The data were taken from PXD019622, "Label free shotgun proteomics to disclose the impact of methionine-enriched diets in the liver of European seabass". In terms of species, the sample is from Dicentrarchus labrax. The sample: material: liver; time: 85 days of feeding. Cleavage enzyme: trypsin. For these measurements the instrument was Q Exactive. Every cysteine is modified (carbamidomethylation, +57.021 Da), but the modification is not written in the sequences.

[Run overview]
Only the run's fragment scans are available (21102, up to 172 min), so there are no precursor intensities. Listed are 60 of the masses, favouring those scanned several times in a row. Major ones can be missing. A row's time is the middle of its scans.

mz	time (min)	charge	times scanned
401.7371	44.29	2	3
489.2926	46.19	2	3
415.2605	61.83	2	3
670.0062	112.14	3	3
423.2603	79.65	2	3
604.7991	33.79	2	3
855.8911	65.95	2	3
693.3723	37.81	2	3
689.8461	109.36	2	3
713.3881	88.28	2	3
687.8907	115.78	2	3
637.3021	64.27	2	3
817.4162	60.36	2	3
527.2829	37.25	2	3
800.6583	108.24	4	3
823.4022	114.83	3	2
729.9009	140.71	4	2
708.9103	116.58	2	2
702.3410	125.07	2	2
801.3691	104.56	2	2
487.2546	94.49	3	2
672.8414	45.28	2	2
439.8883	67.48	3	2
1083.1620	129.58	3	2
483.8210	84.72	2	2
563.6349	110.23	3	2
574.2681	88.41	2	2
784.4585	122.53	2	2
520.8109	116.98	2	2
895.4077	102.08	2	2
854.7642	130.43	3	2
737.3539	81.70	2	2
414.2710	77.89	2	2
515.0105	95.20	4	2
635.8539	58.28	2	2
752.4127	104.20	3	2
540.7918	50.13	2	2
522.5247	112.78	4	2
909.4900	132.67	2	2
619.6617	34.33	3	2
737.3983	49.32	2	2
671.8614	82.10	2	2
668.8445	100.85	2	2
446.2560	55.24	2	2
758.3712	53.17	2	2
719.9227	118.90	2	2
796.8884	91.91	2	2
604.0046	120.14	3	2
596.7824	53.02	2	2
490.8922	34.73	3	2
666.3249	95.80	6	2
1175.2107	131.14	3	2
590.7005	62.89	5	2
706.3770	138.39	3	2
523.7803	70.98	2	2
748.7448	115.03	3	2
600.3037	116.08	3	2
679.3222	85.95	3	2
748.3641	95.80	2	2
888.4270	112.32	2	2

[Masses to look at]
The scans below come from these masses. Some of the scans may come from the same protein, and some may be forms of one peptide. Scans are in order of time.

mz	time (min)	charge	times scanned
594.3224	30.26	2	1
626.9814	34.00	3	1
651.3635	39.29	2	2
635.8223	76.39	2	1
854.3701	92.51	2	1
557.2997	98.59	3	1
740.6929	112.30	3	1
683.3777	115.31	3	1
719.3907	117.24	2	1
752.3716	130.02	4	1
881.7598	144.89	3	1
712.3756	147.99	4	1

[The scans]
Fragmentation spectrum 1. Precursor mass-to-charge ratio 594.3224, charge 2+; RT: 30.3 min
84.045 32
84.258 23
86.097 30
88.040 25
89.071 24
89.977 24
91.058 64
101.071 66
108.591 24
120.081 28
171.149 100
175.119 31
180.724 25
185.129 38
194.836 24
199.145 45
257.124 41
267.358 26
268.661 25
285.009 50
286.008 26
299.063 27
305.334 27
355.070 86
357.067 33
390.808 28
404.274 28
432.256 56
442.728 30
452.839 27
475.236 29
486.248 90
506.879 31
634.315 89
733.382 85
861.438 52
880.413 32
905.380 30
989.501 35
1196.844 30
Fragment ions:
84.045  imm Q-NH3
88.040  imm D
101.071  imm Q
171.149  a2
175.119  y1
199.145  b2
432.256  y4
486.248  y9-H2O²⁺
634.315  y6
733.382  y7
861.438  y8
989.501  y9
Sequences that fit:
1. VVQQVSDAVSR (secure)
Protein: Succinate-semialdehyde dehydrogenase (A0A8P4G5P1)

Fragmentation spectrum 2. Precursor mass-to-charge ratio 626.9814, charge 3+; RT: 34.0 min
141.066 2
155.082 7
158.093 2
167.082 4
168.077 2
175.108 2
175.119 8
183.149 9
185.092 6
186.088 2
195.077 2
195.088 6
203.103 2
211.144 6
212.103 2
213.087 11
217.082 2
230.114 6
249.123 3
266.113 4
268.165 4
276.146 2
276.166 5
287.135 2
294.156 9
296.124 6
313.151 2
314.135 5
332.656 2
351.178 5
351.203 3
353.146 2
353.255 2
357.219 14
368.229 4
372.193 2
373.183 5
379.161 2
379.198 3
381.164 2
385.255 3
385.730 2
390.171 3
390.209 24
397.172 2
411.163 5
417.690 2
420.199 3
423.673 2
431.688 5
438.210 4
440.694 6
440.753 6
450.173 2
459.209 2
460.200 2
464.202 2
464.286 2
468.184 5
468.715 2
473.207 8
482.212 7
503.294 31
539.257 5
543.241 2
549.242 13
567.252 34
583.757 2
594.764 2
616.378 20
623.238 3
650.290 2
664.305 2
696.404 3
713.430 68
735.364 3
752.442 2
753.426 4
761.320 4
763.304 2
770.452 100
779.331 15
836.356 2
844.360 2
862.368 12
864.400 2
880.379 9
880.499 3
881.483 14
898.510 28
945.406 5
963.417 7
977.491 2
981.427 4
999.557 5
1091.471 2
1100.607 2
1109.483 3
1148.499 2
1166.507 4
Fragment ions:
155.082  int GP
158.093  y1-NH3
175.108  int TT-CO
175.119  y1
183.149  int PL-CO
185.092  int PD-CO
186.088  int QG
195.088  int GH
203.103  int TT
211.144  int PL
212.103  int TQ-H2O
213.087  int PD
217.082  int SE
230.114  int TQ
268.165  int GPL
276.146  b3-H2O
276.166  y2
287.135  int TQG
294.156  b3
296.124  int SEP-H2O
314.135  int SEP
332.656  b7²⁺
351.178  b4
357.219  y6²⁺
373.183  y3-NH3
381.164  b8-H2O²⁺
385.730  y7²⁺
390.171  b8²⁺
390.209  y3
411.163  int HGSE
420.199  b5-H2O
431.688  b9-H2O²⁺
438.210  b5
440.694  b9²⁺
440.753  y8-H2O²⁺
482.212  b10-H2O²⁺
503.294  y4
539.257  a6
543.241  int PDTTQ
549.242  b6-H2O
567.252  b6
583.757  b12²⁺
616.378  y5
664.305  b7
696.404  y6-NH3
713.430  y6
752.442  y7-H2O
753.426  y7-NH3
761.320  b8-H2O
770.452  y7
779.331  b8
862.368  b9-H2O
880.379  b9
880.499  y8-H2O
881.483  y8-NH3
898.510  y8
963.417  b10-H2O
981.427  b10
999.557  y9
1091.471  b11-H2O
1100.607  y10
1109.483  b11
1148.499  b12-H2O
1166.507  b12
Sequences that fit:
1. VGHGSEPDTTQGPLINTR (secure)
Protein: Succinate-semialdehyde dehydrogenase (A0A8P4G5P1)

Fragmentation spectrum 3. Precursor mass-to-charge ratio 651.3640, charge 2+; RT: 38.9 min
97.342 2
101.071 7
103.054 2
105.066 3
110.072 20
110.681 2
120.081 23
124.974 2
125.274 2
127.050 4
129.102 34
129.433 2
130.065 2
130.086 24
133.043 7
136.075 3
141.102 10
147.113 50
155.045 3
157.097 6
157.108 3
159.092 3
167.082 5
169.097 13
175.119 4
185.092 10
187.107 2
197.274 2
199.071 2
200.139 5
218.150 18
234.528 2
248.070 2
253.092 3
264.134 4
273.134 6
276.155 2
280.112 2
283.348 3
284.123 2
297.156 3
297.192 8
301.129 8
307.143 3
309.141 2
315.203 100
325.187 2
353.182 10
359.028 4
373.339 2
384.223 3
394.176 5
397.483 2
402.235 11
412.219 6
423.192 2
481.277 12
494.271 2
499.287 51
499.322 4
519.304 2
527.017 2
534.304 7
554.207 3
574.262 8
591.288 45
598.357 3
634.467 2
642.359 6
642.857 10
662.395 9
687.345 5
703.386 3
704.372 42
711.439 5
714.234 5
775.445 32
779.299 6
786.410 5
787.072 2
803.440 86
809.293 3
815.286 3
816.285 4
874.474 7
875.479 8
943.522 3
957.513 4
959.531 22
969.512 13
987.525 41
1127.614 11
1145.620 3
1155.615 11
Fragment ions:
129.102  y1-H2O
130.086  y1-NH3
136.075  imm Y
141.102  int PA-CO
147.113  y1
157.097  int PS-CO
167.082  int PS-H2O
169.097  int PA
185.092  int PS
200.139  y2-H2O
218.150  y2
297.192  y3-H2O
315.203  y3
353.182  int PSPA
384.223  y4-H2O
402.235  y4
481.277  y5-H2O
494.271  b9²⁺
499.287  y5
574.262  b5-NH3
591.288  b5
598.357  y6
642.359  precursor-H2O²⁺
642.857  precursor-NH3²⁺
687.345  b6-NH3
704.372  b6
711.439  y7
775.445  a7
786.410  b7-NH3
803.440  b7
959.531  a9
969.512  b9-H2O
987.525  b9
1127.614  y11-H2O
1145.620  y11
1155.615  b11
Sequences that fit:
1. RVYGDIVPSPAK (secure)
Protein: Succinate-semialdehyde dehydrogenase (A0A8P4G5P1)

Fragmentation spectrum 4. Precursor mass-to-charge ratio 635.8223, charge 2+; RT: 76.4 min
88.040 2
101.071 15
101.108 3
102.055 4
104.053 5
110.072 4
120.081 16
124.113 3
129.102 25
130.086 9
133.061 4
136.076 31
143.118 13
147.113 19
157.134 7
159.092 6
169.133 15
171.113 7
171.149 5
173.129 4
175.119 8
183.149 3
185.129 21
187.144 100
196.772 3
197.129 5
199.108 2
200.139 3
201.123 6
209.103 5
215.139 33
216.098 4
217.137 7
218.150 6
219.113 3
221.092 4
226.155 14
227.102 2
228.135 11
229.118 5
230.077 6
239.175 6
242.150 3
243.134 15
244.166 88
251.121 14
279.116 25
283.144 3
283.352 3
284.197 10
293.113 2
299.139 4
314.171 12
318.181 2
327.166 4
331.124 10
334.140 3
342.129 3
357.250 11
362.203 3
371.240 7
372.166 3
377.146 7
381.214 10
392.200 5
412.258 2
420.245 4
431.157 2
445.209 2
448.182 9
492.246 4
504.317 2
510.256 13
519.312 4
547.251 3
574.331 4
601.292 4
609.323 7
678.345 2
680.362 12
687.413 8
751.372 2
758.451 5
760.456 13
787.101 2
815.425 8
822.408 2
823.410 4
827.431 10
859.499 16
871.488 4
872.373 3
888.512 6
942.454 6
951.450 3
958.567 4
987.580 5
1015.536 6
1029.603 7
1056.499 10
Fragment ions:
88.040  imm D
101.108  imm K
102.055  imm E
120.081  imm F
129.102  y1-H2O
130.086  y1-NH3
136.076  imm Y
147.113  y1
187.144  a2
197.129  b2-H2O
200.139  y2-H2O
201.123  y2-NH3
215.139  b2
218.150  y2
318.181  int FAV
334.140  int DFA
377.146  int NDF
381.214  y3
448.182  int NDFA
492.246  y4-H2O
510.256  y4
609.323  y5
680.362  y6
827.431  y7
942.454  y8
1056.499  y9
Sequences that fit:
1. TLNDFAVEYAK (secure)
Protein: Poly [ADP-ribose] polymerase (A0A8C4HHY2)
Probable co-eluting peptide: LEAVTAINTAIR, 2+, precursor 636.37. Ions: y1 175.119, b2 243.134, b3 314.171, y5 574.331, y6 687.413, y7 758.451, y8 859.499, y9 958.567, y10 1029.603

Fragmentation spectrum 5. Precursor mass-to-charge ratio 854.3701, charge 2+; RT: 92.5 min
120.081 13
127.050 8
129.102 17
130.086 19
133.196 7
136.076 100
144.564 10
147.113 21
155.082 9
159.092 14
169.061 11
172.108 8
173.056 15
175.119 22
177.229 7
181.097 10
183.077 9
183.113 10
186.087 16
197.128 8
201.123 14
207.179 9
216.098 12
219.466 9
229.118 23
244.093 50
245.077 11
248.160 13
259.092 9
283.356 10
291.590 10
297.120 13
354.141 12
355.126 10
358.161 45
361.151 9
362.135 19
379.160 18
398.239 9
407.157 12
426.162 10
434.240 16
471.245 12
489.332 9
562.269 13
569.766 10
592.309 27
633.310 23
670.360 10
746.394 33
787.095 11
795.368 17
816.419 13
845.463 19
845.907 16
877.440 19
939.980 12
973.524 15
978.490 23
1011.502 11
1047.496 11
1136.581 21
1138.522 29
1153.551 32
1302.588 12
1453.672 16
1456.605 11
Fragment ions:
129.102  y1-H2O
130.086  y1-NH3
136.076  imm Y
147.113  y1
159.092  imm W
173.056  b2
216.098  a3
244.093  b3
248.160  y2
379.160  a4
407.157  b4
434.240  y3
569.766  y10²⁺
592.309  y5
877.440  y8
978.490  y9
1138.522  y10
Sequences that fit:
1. GDAYYCTGDISAWTK (secure)
Protein: Poly [ADP-ribose] polymerase (A0A8C4HHY2)

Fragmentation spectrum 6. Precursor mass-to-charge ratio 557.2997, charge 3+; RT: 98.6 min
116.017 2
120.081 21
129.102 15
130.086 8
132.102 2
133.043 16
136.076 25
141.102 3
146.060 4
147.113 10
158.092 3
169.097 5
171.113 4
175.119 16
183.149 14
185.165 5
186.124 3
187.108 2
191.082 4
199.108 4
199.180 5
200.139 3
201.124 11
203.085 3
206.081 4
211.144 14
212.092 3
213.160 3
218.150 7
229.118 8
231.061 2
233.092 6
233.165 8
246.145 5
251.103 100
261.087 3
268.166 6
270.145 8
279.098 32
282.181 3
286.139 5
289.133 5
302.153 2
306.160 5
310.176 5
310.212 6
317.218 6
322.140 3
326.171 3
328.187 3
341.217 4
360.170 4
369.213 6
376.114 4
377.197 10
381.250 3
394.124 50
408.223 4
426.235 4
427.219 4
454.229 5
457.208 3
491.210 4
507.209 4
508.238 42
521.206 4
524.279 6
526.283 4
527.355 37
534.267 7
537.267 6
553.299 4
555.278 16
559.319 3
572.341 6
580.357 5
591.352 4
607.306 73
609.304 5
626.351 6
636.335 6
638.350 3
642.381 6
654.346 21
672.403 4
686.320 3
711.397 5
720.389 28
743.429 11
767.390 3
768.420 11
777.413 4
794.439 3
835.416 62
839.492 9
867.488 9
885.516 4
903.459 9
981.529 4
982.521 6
Fragment ions:
129.102  y1-H2O
130.086  y1-NH3
133.043  imm C(cam)
147.113  y1
171.113  a2
199.108  b2
200.139  y2-H2O
201.124  y2-NH3
218.150  y2
270.145  b3
317.218  y3
341.217  a4
369.213  b4
408.223  b5-H2O
426.235  b5
527.355  y5
537.267  b6-H2O
555.278  b6
626.351  a7
636.335  b7-H2O
642.381  y6
654.346  b7
743.429  y7
903.459  y8
Sequences that fit:
1. TPAVGEVLCTDPLVAK (secure)
Protein: Succinate-semialdehyde dehydrogenase (A0A8P4G5P1)
Probable co-eluting peptide: DYDIVMAMR, 2+, precursor 557.26. Ions: y1 175.119, b2 279.098, y2 306.160, y3 377.197, b3 394.124, b4 507.209, y4 508.238, y5 607.306, y6 720.389, y7 835.416

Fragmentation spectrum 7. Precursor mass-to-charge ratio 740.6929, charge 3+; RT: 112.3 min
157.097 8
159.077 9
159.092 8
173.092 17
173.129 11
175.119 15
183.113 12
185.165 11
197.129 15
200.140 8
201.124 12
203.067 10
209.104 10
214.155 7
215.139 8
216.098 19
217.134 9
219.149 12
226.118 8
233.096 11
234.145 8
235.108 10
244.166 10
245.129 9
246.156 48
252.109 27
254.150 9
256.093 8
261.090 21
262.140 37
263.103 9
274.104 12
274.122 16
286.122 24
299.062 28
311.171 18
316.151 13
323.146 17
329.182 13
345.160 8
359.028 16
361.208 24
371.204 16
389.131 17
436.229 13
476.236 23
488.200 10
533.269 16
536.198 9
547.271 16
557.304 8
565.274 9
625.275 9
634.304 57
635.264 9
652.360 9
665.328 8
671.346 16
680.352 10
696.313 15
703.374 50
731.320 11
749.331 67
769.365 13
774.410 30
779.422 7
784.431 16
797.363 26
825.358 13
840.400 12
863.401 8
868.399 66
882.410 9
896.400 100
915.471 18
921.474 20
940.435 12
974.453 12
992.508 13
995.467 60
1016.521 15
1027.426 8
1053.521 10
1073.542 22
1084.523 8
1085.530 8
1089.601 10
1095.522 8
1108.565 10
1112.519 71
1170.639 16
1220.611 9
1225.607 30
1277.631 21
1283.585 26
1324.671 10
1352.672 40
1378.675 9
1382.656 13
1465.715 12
Fragment ions:
173.092  b2
252.109  int GGH
256.093  int DSA-H2O
262.140  y2
274.104  int DSA
286.122  b3-H2O
323.146  int GGHA
361.208  y3
389.131  int DSAD
476.236  y4
547.271  y5
634.304  y6
731.320  y7-H2O
749.331  y7
769.365  a8
797.363  b8
840.400  a9
868.399  b9
896.400  y8
995.467  y9
1084.523  a11
1085.530  a11 13C
1112.519  b11
1225.607  b12
1324.671  b13
1352.672  y12
Sequences that fit:
1. ATMELGGHAPFIVFDSADVDK (secure)
Protein: Succinate-semialdehyde dehydrogenase (A0A8P4G5P1)

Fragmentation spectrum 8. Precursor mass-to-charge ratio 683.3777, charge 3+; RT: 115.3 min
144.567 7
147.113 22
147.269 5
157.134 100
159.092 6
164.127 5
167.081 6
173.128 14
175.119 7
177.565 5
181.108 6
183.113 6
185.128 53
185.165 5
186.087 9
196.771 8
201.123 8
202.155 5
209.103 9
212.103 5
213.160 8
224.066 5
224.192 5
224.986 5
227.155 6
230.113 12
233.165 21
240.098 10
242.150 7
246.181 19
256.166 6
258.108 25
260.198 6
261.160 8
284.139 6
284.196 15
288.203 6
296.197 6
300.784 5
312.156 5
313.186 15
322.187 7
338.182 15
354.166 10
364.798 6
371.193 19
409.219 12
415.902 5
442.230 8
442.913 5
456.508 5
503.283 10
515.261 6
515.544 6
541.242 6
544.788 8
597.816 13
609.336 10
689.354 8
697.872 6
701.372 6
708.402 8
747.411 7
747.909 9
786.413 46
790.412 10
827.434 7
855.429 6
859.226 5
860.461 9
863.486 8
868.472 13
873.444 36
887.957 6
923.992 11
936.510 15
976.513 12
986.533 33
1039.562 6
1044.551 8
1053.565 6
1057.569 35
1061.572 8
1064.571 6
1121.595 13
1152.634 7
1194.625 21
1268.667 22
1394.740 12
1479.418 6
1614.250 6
Fragment ions:
147.113  y1
157.134  a2
159.092  imm W
173.128  int SL-CO
181.108  int HA-CO
183.113  int SL-H2O
185.128  b2
185.165  int LV-CO
201.123  int SL
209.103  int HA
213.160  int LV
230.113  int QE-CO
240.098  int QE-H2O
242.150  int LQ
246.181  y2
258.108  int QE
284.139  int PW
313.186  b3
322.187  int LHA
338.182  int SLH
371.193  int LQE
409.219  int SLHA
442.230  b4
503.283  y5
541.242  int PWGAE
597.816  y11²⁺
697.872  y13²⁺
747.411  y14²⁺
747.909  y14²⁺ 13C
786.413  y7
855.429  y8-H2O
868.472  y16²⁺
873.444  y8
923.992  y17-NH3²⁺
986.533  y9
1039.562  y10-H2O
1057.569  y10
1194.625  y11
1394.740  y13
Sequences that fit:
1. ALQELVSLHAISPWGAEVK (secure)
Protein: Poly [ADP-ribose] polymerase (A0A8C4HHY2)

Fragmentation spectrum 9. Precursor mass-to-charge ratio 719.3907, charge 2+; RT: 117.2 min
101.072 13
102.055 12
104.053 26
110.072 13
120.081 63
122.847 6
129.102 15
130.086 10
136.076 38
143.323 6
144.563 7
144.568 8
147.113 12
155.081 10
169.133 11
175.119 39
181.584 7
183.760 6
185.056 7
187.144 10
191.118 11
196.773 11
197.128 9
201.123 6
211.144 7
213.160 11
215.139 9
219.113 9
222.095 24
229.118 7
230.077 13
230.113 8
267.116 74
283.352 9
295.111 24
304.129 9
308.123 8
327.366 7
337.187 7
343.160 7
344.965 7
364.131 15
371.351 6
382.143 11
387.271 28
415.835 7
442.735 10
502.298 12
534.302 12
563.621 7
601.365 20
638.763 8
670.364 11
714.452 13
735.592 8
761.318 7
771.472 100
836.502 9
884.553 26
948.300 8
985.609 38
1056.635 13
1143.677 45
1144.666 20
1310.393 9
Fragment ions:
104.053  imm M
136.076  imm Y
175.119  y1
187.144  int TL-CO
197.128  int TL-H2O
201.123  int DI-CO
213.160  int LV
215.139  int TL
229.118  int DI
267.116  a2
295.111  b2
364.131  b3-H2O
382.143  b3
387.271  y3
502.298  y4
601.365  y5
714.452  y6
771.472  y7
884.553  y8
985.609  y9
1056.635  y10
1143.677  y11
Sequences that fit:
1. MYSATLGLVDIVR (secure)
Protein: Poly [ADP-ribose] polymerase (A0A8C4HHY2)

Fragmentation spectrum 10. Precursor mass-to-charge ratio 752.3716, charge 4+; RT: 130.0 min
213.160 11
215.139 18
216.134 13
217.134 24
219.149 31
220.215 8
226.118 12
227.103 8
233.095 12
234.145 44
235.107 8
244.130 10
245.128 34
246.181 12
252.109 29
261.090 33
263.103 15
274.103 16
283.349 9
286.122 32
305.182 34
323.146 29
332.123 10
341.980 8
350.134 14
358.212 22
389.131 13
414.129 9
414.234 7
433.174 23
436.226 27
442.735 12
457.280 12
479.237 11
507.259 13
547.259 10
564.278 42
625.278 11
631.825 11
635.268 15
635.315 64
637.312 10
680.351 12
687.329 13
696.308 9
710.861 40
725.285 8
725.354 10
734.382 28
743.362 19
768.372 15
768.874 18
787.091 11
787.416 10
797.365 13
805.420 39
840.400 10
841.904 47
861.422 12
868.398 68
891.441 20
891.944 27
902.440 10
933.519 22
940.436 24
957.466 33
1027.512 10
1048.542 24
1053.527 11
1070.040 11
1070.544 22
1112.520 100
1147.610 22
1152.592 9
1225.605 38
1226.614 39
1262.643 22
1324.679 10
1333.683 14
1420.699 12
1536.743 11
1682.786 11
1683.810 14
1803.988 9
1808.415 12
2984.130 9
Compared with scan 7, the neutral mass is about 786.40 Da heavier. Shared peaks include that scan's b8, b9, b11, b12 and b13. Shifted by that mass: scan 7's y2 to 1048.542 (y11 here), y3 to 1147.610 (y12 here), y4 to 1262.643 (y13 here), y5 to 1333.683 (y14 here), y6 to 1420.699 (y15 here).
Fragment ions:
213.160  int IV
216.134  y2-H2O
233.095  int TM
234.145  y2
235.107  int FD-CO
244.130  int DK
245.128  y5-H2O²⁺
252.109  int GGH
261.090  int ME
263.103  int FD
274.103  int DSA
286.122  b3-H2O
305.182  y3
323.146  int GGHA
332.123  int FDS-H2O
350.134  int FDS
358.212  int PFI
389.131  int DSAD
414.234  int VDKA
433.174  b4
436.226  y4
457.280  int PFIV
507.259  y5
547.259  y6-NH3
564.278  y6
631.825  y13²⁺
635.315  y7
710.861  y15²⁺
734.382  y8
768.372  y16²⁺
768.874  y16²⁺ 13C
787.416  y9-H2O
797.365  b8
805.420  y9
840.400  a9
841.904  y17²⁺
868.398  b9
891.441  y18²⁺
891.944  y18²⁺ 13C
933.519  y10
1048.542  y11
1070.040  y21²⁺
1070.544  y21²⁺ 13C
1112.520  b11
1147.610  y12
1225.605  b12
1226.614  b12 13C
1262.643  y13
1324.679  b13
1333.683  y14
1420.699  y15
1682.786  y17
Sequences that fit:
1. ATMELGGHAPFIVFDSADVDKAVAGAMASK (secure)
Protein: Succinate-semialdehyde dehydrogenase (A0A8P4G5P1)

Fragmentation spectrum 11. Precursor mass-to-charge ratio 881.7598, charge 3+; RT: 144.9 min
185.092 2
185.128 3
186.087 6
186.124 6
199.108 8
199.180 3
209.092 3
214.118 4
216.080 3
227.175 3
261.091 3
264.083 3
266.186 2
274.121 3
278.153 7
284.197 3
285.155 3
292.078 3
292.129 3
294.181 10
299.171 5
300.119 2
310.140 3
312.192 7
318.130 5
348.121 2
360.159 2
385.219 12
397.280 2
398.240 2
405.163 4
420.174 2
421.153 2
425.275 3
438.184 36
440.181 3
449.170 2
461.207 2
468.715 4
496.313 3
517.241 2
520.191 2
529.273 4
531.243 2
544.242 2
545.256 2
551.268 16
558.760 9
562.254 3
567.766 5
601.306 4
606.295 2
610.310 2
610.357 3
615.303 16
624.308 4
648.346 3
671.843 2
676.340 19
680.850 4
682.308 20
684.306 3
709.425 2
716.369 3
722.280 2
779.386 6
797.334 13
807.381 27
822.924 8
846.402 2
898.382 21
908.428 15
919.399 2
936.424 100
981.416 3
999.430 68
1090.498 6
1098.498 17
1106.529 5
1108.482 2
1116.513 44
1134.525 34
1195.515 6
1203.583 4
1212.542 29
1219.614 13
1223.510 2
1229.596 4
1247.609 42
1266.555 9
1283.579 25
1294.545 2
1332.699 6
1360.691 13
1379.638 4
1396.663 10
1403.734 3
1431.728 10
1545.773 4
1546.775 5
Fragment ions:
185.128  int LA
186.087  int AN
186.124  int NV-CO
199.108  int PT
199.180  int LL-CO
214.118  int NV
227.175  int LL
261.091  int ME
264.083  int CM-CO
274.121  int LC
278.153  y2
285.155  int ANV
292.078  int CM
292.129  int GSF
294.181  int PTL-H2O
299.171  int LAN
300.119  int TTD-H2O
312.192  int PTL
318.130  int TTD
348.121  int TDM
360.159  int DML
385.219  b3
398.240  int LANV
405.163  int MLC
420.174  y3-H2O
421.153  y3-NH3
425.275  int PTLL
438.184  y3
449.170  int TTDM
461.207  int TDML
468.715  b8²⁺
496.313  int PTLLA
517.241  b9²⁺
520.191  int DMLC
529.273  b5
551.268  y4
558.760  b10-H2O²⁺
567.766  b10²⁺
610.357  int PTLLAN
615.303  b11-H2O²⁺
624.308  b11²⁺
648.346  a6
671.843  b12-H2O²⁺
676.340  b6
680.850  b12²⁺
682.308  y5
716.369  b13²⁺
779.386  a7
797.334  y6
807.381  b7
822.924  b15²⁺
898.382  y7
908.428  a8
919.399  b8-NH3
936.424  b8
981.416  y8-H2O
999.430  y8
1098.498  y9
1106.529  a10
1116.513  b10-H2O
1134.525  b10
1195.515  y10-NH3
1212.542  y10
1219.614  a11
1229.596  b11-H2O
1247.609  b11
1266.555  y11-NH3
1283.579  y11
1332.699  a12
1360.691  b12
1379.638  y12-NH3
1396.663  y12
1403.734  a13
1431.728  b13
1545.773  b14
1546.775  b14 13C
Sequences that fit:
1. RLDGSFMEPTLLANVTTDMLCMK (secure)
Protein: Succinate-semialdehyde dehydrogenase (A0A8P4G5P1)

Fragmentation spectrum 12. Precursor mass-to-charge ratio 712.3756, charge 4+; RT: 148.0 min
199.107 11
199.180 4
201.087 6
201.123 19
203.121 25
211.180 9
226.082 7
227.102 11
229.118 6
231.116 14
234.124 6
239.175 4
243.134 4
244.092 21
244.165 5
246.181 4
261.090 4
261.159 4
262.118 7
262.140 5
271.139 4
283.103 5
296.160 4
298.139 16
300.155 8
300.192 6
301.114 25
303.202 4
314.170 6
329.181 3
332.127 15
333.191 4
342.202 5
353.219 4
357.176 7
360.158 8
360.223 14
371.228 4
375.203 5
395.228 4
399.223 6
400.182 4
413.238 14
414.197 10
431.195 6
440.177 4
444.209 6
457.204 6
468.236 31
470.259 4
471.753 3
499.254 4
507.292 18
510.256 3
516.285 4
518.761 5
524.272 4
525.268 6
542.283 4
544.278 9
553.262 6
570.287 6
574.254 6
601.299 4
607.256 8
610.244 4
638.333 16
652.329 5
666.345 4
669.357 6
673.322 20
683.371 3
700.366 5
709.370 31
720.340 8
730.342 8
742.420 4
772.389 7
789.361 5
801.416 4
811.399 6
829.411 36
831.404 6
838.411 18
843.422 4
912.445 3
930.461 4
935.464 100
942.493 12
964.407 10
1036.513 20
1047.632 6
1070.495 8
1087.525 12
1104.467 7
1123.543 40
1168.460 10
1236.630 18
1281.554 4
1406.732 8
Fragment ions:
199.107  int TP
201.087  int EA
201.123  int LS
203.121  a2
226.082  int NE-H2O
227.102  int PE
229.118  int EV
231.116  b2
243.134  int LE
244.092  int NE
246.181  y2
261.090  int ME
262.118  int FGG
271.139  int GVN
283.103  int NEG-H2O
296.160  int EAL-H2O
298.139  int PEA
300.155  int EGL
301.114  int NEG
303.202  y3
314.170  int EAL
332.127  int MEA
342.202  int LEV
360.158  b3
360.223  y4
371.228  int GLLS
399.223  int LEVG
400.182  int GVNE
413.238  int ALEV
414.197  int NEGL
431.195  b4
468.236  y9²⁺
507.292  y5
516.285  a5
518.761  y10²⁺
544.278  b5
638.333  y6
673.322  b6
709.370  y7
772.389  b7
801.416  a8
811.399  b8-H2O
829.411  b8
838.411  y8
935.464  y9
942.493  b9
1036.513  y10
1123.543  y11
1236.630  y12
1406.732  y14
Sequences that fit:
1. VMEALEVGIVGVNEGLLSTPEAMFGGVK (secure)
Protein: Succinate-semialdehyde dehydrogenase (A0A8P4G5P1)

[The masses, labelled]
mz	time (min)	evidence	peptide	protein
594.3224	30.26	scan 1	VVQQVSDAVSR	Succinate-semialdehyde dehydrogenase (A0A8P4G5P1)
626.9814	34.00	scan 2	VGHGSEPDTTQGPLINTR	Succinate-semialdehyde dehydrogenase (A0A8P4G5P1)
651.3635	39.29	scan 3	RVYGDIVPSPAK	Succinate-semialdehyde dehydrogenase (A0A8P4G5P1)
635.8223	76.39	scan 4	TLNDFAVEYAK	Poly [ADP-ribose] polymerase (A0A8C4HHY2)
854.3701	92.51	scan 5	GDAYYCTGDISAWTK	Poly [ADP-ribose] polymerase (A0A8C4HHY2)
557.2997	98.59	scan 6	TPAVGEVLCTDPLVAK	Succinate-semialdehyde dehydrogenase (A0A8P4G5P1)
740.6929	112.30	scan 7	ATMELGGHAPFIVFDSADVDK	Succinate-semialdehyde dehydrogenase (A0A8P4G5P1)
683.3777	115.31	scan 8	ALQELVSLHAISPWGAEVK	Poly [ADP-ribose] polymerase (A0A8C4HHY2)
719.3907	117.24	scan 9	MYSATLGLVDIVR	Poly [ADP-ribose] polymerase (A0A8C4HHY2)
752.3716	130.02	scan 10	ATMELGGHAPFIVFDSADVDKAVAGAMASK	Succinate-semialdehyde dehydrogenase (A0A8P4G5P1)
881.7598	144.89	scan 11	RLDGSFMEPTLLANVTTDMLCMK	Succinate-semialdehyde dehydrogenase (A0A8P4G5P1)
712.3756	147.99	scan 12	VMEALEVGIVGVNEGLLSTPEAMFGGVK	Succinate-semialdehyde dehydrogenase (A0A8P4G5P1)

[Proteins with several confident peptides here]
- Scans 1, 2, 3, 6, 7, 10, 11 and 12: 8 peptides of Succinate-semialdehyde dehydrogenase (A0A8P4G5P1). These scans cover residues 165-176, 256-271, 295-324, 362-379, 384-394, 404-426 and 471-498 of its 527 residues.
- Scans 4, 5, 8 and 9: 4 peptides of Poly [ADP-ribose] polymerase (A0A8C4HHY2). These scans cover residues 109-119, 303-317, 470-488 and 552-564 of its 1016 residues.